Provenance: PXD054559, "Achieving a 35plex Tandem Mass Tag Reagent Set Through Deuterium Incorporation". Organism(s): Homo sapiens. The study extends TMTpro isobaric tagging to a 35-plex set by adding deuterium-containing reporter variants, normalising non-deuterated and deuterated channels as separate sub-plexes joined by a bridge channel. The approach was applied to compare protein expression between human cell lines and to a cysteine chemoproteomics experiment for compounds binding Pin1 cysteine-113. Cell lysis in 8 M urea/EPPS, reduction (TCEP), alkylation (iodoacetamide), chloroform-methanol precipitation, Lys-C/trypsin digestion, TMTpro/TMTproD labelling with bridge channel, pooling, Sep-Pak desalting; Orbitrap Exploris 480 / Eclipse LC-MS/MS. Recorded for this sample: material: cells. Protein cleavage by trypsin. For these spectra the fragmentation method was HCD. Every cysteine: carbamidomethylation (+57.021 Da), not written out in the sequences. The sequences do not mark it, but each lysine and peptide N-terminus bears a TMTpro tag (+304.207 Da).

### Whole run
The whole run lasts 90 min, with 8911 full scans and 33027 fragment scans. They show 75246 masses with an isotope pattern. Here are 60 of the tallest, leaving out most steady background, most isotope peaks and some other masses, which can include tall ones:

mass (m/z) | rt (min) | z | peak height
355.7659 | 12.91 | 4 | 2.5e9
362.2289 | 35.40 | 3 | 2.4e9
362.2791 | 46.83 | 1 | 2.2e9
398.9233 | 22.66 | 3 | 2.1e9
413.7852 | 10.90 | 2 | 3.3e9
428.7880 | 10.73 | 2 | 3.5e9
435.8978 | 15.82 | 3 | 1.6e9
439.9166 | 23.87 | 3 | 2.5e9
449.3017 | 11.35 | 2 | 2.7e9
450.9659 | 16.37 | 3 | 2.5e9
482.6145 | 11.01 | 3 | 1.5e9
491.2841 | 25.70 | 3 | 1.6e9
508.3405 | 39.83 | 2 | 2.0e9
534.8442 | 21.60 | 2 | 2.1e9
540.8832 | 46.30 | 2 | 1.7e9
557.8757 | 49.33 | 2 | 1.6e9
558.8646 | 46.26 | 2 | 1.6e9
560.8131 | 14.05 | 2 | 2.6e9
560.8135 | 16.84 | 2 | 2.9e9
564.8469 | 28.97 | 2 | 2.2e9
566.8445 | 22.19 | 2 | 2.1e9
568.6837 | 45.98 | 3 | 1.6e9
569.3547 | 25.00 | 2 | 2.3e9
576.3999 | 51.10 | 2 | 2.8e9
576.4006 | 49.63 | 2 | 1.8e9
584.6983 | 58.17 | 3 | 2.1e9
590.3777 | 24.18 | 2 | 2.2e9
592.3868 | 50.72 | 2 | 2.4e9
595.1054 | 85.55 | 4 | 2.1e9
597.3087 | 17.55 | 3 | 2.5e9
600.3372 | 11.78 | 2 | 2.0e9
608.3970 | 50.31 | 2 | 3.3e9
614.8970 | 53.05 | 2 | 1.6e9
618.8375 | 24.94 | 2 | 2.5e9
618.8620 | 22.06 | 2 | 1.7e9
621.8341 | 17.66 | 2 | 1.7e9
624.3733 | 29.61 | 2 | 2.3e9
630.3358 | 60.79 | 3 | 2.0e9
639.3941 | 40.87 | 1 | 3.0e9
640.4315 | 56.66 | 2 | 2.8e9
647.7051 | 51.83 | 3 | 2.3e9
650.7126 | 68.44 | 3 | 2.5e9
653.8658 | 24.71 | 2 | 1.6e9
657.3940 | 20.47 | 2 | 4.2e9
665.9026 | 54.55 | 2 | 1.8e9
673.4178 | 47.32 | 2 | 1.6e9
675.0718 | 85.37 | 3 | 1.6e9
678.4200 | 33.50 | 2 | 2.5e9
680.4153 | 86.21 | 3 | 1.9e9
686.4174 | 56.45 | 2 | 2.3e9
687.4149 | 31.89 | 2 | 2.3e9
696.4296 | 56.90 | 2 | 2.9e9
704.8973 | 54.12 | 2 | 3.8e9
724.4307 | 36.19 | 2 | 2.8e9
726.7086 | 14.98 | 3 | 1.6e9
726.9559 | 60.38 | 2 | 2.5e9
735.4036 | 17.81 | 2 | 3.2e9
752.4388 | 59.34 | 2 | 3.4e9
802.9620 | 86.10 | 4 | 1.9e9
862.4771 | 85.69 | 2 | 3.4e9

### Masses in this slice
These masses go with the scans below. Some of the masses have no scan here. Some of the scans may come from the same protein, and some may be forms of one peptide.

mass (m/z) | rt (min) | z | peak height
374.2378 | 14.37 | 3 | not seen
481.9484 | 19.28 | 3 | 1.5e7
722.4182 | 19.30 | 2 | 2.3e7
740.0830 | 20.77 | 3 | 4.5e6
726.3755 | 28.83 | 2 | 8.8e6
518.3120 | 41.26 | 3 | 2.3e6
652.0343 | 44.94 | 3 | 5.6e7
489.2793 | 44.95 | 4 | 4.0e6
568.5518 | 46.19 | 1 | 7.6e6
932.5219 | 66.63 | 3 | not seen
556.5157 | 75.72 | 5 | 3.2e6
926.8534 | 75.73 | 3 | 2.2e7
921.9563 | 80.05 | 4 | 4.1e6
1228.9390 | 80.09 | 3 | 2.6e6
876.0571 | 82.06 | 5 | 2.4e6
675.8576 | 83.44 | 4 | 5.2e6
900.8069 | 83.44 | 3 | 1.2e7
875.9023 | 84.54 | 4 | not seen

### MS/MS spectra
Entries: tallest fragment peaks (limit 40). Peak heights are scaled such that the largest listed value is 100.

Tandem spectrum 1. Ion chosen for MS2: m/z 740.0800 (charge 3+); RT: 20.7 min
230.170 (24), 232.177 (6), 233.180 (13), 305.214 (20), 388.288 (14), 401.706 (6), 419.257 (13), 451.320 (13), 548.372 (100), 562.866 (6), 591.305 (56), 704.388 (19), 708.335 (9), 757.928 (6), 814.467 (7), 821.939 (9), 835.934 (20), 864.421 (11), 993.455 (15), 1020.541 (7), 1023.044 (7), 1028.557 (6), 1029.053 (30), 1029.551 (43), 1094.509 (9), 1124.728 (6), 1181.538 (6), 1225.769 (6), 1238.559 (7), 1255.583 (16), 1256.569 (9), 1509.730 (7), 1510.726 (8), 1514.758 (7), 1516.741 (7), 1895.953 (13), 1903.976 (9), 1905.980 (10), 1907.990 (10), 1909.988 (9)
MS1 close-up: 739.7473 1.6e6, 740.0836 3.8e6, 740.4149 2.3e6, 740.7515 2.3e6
Peptide call: NGDICETSGKPK
How sure: very strong, 99%
Identified fragments:
  451.320 y1
  548.372 y2
  1124.728 y5
  562.866 y5^2+
  1225.769 y6
  757.928 y8^2+
  814.467 y9^2+
  419.257 b1
  591.305 b3
  704.388 b4
  864.421 b5
  993.455 b6
  1094.509 b7
  1181.538 b8
  1238.559 b9
  835.934 b10^2+
  305.214 whole tag

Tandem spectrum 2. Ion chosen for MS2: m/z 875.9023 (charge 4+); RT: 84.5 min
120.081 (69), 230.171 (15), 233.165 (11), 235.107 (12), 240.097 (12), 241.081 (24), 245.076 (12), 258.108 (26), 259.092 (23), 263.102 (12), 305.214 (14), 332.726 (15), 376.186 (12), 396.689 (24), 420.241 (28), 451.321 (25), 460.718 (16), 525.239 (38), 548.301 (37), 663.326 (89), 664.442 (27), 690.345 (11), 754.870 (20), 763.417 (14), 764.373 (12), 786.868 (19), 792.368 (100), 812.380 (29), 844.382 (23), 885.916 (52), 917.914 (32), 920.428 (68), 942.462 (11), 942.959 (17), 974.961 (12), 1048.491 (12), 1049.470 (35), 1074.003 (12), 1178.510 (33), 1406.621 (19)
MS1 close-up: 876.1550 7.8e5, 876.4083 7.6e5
Peptide call: DQDEQEELDFLFDEEMEQM[Oxidation]DGRK
How sure: weak, 60%
Other contenders: DQDEQEELDFLFDEEM[Oxidation]EQMDGRK [weak, 40%]
These differ only in where the modification sits.
Identified fragments for the leading candidate:
  451.321 y1
  664.442 y3
  332.726 y3^2+
  786.868 y10^2+
  844.382 y11^2+
  917.914 y12^2+
  420.241 b1
  548.301 b2
  663.326 b3
  792.368 b4
  920.428 b5
  1049.470 b6
  1178.510 b7
  1406.621 b9
  754.870 y10-CH4SO^2+
  812.380 y11-CH4SO^2+
  885.916 y12-CH4SO^2+
  764.373 a4
  235.107 int DF-CO
  240.097 int EQ-H2O
  241.081 int EE-H2O
  245.076 int DE
  258.108 int EQ
  259.092 int EE
  263.102 int DF
  376.186 int LDF
  120.081 immonium F
  305.214 whole tag

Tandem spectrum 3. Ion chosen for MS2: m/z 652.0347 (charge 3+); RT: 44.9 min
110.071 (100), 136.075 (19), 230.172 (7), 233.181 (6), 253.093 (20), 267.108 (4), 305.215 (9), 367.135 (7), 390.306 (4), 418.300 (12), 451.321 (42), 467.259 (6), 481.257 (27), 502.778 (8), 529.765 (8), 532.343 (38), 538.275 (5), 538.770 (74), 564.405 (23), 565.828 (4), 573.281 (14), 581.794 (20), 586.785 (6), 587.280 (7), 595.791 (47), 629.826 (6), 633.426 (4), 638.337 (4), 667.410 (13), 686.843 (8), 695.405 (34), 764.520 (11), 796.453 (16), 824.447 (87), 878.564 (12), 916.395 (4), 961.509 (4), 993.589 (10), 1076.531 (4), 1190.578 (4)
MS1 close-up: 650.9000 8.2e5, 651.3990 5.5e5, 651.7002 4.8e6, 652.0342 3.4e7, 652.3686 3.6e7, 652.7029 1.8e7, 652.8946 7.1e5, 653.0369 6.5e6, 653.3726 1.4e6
Peptide call: LNYEHDNISLK
How sure: very strong, 99%
Identified fragments:
  451.321 y1
  564.405 y2
  764.520 y4
  878.564 y5
  993.589 y6
  565.828 y7^2+
  418.300 b1
  532.343 b2
  695.405 b3
  824.447 b4
  961.509 b5
  481.257 b5^2+
  1076.531 b6
  538.770 b6^2+
  1190.578 b7
  595.791 b7^2+
  633.426 y3-H2O
  529.765 b6-H2O^2+
  586.785 b7-H2O^2+
  587.280 b7-NH3^2+
  686.843 b9-H2O^2+
  390.306 a1
  667.410 a3
  796.453 a4
  253.093 int HD
  267.108 int EH
  367.135 int HDN
  110.071 immonium H
  136.075 immonium Y
  305.215 whole tag

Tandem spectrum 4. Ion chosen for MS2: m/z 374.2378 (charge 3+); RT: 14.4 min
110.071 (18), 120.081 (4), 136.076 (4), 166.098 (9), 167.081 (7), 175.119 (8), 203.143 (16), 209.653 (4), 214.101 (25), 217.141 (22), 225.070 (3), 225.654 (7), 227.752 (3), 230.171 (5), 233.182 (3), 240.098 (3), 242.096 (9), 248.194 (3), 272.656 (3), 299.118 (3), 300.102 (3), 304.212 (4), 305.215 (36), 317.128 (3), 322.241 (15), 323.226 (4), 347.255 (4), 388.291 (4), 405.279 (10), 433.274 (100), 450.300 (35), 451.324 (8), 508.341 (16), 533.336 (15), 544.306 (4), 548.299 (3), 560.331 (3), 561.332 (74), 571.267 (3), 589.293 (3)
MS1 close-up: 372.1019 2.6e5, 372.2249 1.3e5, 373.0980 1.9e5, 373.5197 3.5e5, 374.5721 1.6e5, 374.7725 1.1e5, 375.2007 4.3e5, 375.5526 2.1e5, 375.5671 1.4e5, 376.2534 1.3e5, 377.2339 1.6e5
Peptide call: no reliable match

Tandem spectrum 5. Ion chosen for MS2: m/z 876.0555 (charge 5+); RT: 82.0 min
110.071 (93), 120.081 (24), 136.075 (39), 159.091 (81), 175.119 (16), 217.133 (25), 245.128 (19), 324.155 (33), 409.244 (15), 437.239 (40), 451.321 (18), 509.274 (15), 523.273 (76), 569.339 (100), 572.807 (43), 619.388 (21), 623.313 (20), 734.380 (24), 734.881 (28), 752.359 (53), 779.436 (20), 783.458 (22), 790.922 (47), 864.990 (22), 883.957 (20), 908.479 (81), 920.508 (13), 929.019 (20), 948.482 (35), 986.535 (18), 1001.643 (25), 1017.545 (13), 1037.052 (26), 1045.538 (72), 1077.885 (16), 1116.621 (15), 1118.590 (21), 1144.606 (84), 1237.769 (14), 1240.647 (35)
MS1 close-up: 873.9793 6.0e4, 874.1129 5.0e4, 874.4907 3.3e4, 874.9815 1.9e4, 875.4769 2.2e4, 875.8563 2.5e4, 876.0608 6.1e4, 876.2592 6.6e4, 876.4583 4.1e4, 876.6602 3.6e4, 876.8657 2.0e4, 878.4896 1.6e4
Peptide call: AAFGGAEHVPPELWEPFYTDQYAQEHVKPPVTR via the M+1 peak
How sure: very strong, 99%
Identified fragments:
  175.119 y1
  569.339 y5
  1001.643 y6
  1237.769 y8
  619.388 y8^2+
  783.458 y11^2+
  864.990 y12^2+
  929.019 y13^2+
  986.535 y14^2+
  1037.052 y15^2+
  1118.590 y16^2+
  1240.647 y18^2+
  1077.885 y24^3+
  779.436 b6
  908.479 b7
  1045.538 b8
  523.273 b8^2+
  1144.606 b9
  572.807 b9^2+
  734.380 b12^2+
  790.922 b13^2+
  883.957 b14^2+
  948.482 b15^2+
  920.508 y13-NH3^2+
  1017.545 a8
  217.133 int PF-CO
  245.128 int PF
  324.155 int PPE
  437.239 int PPEL
  752.359 int PPELWE
  110.071 immonium H
  120.081 immonium F
  136.075 immonium Y
  159.091 immonium W
  734.881 b12^2+ 13C

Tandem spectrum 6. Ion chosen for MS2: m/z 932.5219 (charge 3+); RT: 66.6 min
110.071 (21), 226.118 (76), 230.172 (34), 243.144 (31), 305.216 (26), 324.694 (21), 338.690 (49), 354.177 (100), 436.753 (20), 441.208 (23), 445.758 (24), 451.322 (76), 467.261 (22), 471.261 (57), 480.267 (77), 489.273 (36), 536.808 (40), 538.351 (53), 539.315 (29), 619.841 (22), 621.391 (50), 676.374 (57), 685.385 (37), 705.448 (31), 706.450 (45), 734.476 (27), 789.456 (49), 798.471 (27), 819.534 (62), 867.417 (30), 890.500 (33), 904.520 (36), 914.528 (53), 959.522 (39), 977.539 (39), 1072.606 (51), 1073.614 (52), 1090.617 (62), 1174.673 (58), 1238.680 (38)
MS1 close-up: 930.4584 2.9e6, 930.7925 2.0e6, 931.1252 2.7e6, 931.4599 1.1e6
Peptide call: FSHLTSLPQQLPSQQLM[Oxidation]SK via the M+1 peak
How sure: very strong, 98%
Identified fragments:
  451.322 y1
  538.351 y2
  685.385 y3
  798.471 y4
  1238.680 y8
  619.841 y8^2+
  539.315 b2
  676.374 b3
  338.690 b3^2+
  789.456 b4
  890.500 b5
  445.758 b5^2+
  977.539 b6
  489.273 b6^2+
  1090.617 b7
  621.391 y3-CH4SO
  734.476 y4-CH4SO
  1174.673 y8-CH4SO
  436.753 b5-H2O^2+
  959.522 b6-H2O
  480.267 b6-H2O^2+
  1072.606 b7-H2O
  536.808 b7-H2O^2+
  226.118 int PQ
  354.177 int PQQ
  441.208 int PSQQ
  467.261 int LPQQ
  110.071 immonium H
  305.216 whole tag
  1073.614 b7-H2O 13C

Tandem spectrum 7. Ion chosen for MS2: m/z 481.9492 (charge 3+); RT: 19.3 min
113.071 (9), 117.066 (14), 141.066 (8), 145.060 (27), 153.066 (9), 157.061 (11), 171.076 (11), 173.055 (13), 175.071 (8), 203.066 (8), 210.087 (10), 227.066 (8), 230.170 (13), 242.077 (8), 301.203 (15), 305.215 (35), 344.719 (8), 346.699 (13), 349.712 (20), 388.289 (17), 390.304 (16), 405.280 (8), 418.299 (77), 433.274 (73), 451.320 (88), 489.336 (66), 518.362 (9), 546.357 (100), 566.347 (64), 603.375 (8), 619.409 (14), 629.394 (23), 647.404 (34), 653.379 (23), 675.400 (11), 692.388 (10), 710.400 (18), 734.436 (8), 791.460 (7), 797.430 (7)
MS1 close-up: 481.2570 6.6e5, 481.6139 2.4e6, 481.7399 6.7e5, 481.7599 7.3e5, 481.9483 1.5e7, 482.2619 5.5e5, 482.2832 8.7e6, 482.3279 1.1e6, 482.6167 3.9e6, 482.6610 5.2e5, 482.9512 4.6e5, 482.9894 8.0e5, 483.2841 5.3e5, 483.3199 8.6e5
Peptide call: LAGTSGSDK
How sure: very strong, 99%
Identified fragments:
  451.320 y1
  566.347 y2
  653.379 y3
  710.400 y4
  797.430 y5
  418.299 b1
  489.336 b2
  546.357 b3
  647.404 b4
  734.436 b5
  791.460 b6
  692.388 y4-H2O
  346.699 y4-H2O^2+
  629.394 b4-H2O
  390.304 a1
  518.362 a3
  619.409 a4
  117.066 int SG-CO
  145.060 int SG
  175.071 int SD-CO
  203.066 int SD
  305.215 whole tag

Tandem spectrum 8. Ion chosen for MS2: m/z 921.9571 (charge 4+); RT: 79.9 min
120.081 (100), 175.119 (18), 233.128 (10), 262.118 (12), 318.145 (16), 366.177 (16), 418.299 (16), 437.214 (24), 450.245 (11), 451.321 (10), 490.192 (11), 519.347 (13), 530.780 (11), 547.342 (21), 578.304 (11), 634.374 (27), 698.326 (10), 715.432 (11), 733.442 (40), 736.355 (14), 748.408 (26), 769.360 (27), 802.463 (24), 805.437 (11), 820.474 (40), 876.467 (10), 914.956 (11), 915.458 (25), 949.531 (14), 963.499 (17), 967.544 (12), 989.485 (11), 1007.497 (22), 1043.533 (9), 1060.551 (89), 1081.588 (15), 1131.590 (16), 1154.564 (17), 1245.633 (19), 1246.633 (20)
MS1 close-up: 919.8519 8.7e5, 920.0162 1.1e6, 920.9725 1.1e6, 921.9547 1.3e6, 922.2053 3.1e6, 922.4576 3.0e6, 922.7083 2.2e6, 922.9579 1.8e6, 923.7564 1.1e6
Peptide call: LESVSFNQTGPYNDPPGNAFNAPSQGLQFQR
How sure: very strong, 99%
Identified fragments:
  175.119 y1
  450.245 y3
  578.304 y4
  748.408 y6
  876.467 y7
  963.499 y8
  1060.551 y9
  530.780 y9^2+
  1131.590 y10
  1245.633 y11
  914.956 y17^2+
  418.299 b1
  547.342 b2
  634.374 b3
  733.442 b4
  820.474 b5
  967.544 b6
  1081.588 b7
  1043.533 y9-NH3
  715.432 b4-H2O
  802.463 b5-H2O
  949.531 b6-H2O
  519.347 a2
  262.118 int FN
  318.145 int GPY
  366.177 int PPGN
  437.214 int PPGNA
  490.192 int PYND
  120.081 immonium F
  1246.633 y11 13C

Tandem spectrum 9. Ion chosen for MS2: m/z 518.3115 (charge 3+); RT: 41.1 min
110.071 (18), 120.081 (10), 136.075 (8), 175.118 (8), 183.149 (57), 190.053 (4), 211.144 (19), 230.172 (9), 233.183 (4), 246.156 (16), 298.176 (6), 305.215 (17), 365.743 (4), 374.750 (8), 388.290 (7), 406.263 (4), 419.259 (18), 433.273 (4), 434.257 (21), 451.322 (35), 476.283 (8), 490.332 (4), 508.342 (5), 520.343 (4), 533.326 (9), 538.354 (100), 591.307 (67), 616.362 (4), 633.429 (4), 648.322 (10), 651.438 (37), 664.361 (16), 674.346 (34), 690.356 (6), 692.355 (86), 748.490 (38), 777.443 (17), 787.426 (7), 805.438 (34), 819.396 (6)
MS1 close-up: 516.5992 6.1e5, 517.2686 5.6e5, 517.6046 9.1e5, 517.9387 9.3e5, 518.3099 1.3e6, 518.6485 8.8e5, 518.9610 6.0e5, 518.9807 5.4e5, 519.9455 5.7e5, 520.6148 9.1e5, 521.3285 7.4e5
Peptide call: NGDTLPLSK
How sure: very strong, 99%
Identified fragments:
  451.322 y1
  538.354 y2
  651.438 y3
  748.490 y4
  374.750 y4^2+
  419.259 b1
  476.283 b2
  591.307 b3
  692.355 b4
  805.438 b5
  520.343 y2-H2O
  633.429 y3-H2O
  365.743 y4-H2O^2+
  674.346 b4-H2O
  787.426 b5-H2O
  664.361 a4
  777.443 a5
  183.149 int LP-CO
  211.144 int LP
  298.176 int PLS
  305.215 whole tag

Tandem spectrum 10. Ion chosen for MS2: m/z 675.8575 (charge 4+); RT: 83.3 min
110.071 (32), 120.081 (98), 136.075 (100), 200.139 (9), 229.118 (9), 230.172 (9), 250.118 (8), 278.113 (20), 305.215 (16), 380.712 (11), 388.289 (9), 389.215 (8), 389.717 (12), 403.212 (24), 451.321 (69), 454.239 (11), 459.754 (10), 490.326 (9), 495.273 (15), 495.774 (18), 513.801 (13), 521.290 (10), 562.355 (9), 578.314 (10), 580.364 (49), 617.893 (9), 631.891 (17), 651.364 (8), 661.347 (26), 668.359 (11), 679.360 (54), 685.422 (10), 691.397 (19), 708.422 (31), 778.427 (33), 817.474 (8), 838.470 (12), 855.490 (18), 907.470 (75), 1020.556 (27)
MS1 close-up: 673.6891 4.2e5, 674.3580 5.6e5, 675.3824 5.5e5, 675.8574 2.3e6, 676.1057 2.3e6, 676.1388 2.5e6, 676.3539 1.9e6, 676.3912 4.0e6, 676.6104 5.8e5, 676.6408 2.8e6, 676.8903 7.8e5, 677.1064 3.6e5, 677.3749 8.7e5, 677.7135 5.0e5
Peptide call: TDGTVEIYNLSANYFQEK
How sure: very strong, 99%
Identified fragments:
  451.321 y1
  580.364 y2
  708.422 y3
  855.490 y4
  521.290 b2
  578.314 b3
  679.360 b4
  778.427 b5
  907.470 b6
  1020.556 b7
  562.355 y2-H2O
  691.397 y3-NH3
  838.470 y4-NH3
  661.347 b4-H2O
  651.364 a4
  229.118 int VE
  250.118 int YN-CO
  278.113 int YN
  120.081 immonium F
  136.075 immonium Y
  305.215 whole tag

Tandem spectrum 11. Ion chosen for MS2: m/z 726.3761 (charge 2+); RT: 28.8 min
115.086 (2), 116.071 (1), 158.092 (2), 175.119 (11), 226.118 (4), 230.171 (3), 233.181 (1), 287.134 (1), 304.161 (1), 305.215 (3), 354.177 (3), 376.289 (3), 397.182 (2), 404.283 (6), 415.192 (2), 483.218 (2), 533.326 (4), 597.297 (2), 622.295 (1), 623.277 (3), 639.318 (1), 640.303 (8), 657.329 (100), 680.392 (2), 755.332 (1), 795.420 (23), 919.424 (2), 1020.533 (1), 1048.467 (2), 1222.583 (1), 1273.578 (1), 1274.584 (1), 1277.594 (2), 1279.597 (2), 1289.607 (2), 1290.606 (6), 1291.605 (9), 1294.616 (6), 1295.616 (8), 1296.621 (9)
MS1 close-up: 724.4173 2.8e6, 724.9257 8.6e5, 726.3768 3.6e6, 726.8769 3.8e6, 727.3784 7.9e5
Peptide call: VEFDPQQER
How sure: very strong, 99%
Identified fragments:
  175.119 y1
  304.161 y2
  657.329 y5
  919.424 y7
  1048.467 y8
  404.283 b1
  533.326 b2
  680.392 b3
  795.420 b4
  1020.533 b6
  158.092 y1-NH3
  287.134 y2-NH3
  415.192 y3-NH3
  639.318 y5-H2O
  640.303 y5-NH3
  755.332 y6-NH3
  376.289 a1
  226.118 int PQ
  354.177 int PQQ
  483.218 int PQQE
  305.215 whole tag

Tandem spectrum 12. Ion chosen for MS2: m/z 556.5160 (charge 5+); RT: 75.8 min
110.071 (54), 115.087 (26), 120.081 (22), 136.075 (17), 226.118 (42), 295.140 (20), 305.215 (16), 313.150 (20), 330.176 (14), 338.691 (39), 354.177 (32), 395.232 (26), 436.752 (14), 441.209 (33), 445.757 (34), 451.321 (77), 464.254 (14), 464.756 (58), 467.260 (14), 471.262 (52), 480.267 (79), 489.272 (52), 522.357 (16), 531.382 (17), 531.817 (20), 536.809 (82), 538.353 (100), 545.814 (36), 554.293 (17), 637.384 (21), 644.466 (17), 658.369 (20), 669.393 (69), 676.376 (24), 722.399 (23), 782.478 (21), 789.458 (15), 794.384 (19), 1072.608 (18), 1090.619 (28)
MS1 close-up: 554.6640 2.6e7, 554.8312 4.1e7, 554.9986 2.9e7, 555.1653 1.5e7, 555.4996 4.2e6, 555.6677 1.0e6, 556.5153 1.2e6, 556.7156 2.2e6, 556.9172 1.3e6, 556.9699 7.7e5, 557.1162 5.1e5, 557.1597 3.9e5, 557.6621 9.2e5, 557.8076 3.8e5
Peptide call: FSHLTSLPQQLPSQQLMSK
How sure: very strong, 99%
Identified fragments:
  451.321 y1
  538.353 y2
  669.393 y3
  782.478 y4
  676.376 b3
  338.691 b3^2+
  789.458 b4
  395.232 b4^2+
  445.757 b5^2+
  489.272 b6^2+
  1090.619 b7
  545.814 b7^2+
  658.369 b9^2+
  722.399 b10^2+
  436.752 b5-H2O^2+
  480.267 b6-H2O^2+
  1072.608 b7-H2O
  536.809 b7-H2O^2+
  226.118 int PQ
  295.140 int PSQ-H2O
  313.150 int PSQ
  354.177 int PQQ
  441.209 int PSQQ
  467.260 int LPQQ
  554.293 int PSQQL
  110.071 immonium H
  120.081 immonium F
  305.215 whole tag

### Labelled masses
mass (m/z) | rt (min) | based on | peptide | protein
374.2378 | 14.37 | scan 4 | unknown | -
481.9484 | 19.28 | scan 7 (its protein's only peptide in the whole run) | LAGTSGSDK | THYN1 (rests on one peptide)
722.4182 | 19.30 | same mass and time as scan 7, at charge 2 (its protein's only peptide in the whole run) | LAGTSGSDK | THYN1 (rests on one peptide)
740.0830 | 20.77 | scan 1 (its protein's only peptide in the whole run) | NGDICETSGKPK | SMN1 (rests on one peptide)
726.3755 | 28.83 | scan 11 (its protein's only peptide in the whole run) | VEFDPQQER | KRI1 (rests on one peptide)
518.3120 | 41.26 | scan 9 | NGDTLPLSK | UTP4
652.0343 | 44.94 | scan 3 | LNYEHDNISLK | UTP4
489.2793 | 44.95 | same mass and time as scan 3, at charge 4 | LNYEHDNISLK | UTP4
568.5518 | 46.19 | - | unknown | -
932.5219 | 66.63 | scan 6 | FSHLTSLPQQLPSQQLM[Oxidation]SK via the M+1 peak | LARP1
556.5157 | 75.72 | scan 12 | FSHLTSLPQQLPSQQLMSK | LARP1
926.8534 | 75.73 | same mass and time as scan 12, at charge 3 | FSHLTSLPQQLPSQQLMSK | LARP1
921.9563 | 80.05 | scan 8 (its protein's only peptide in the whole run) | LESVSFNQTGPYNDPPGNAFNAPSQGLQFQR | PCF11 (rests on one peptide)
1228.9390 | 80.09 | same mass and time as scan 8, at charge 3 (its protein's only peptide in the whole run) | LESVSFNQTGPYNDPPGNAFNAPSQGLQFQR | PCF11 (rests on one peptide)
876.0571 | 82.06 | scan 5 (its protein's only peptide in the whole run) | AAFGGAEHVPPELWEPFYTDQYAQEHVKPPVTR via the M+1 peak | CAMSAP3 (rests on one peptide)
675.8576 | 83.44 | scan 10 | TDGTVEIYNLSANYFQEK | UTP4
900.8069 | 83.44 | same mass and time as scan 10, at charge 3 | TDGTVEIYNLSANYFQEK | UTP4
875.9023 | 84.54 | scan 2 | DQDEQEELDFLFDEEMEQM[Oxidation]DGRK (site uncertain) | LARP1

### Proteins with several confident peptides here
- Scans 2, 6 and 12: 2 peptides of La-related protein 1 (LARP1, Q6PKG0). These scans cover residues 579-620 of its 1096 residues.
- Scans 3, 9 and 10: 3 peptides of U3 small nucleolar RNA-associated protein 4 homolog (UTP4, Q969X6). These scans cover residues 36-53, 369-377 and 418-428 of its 686 residues.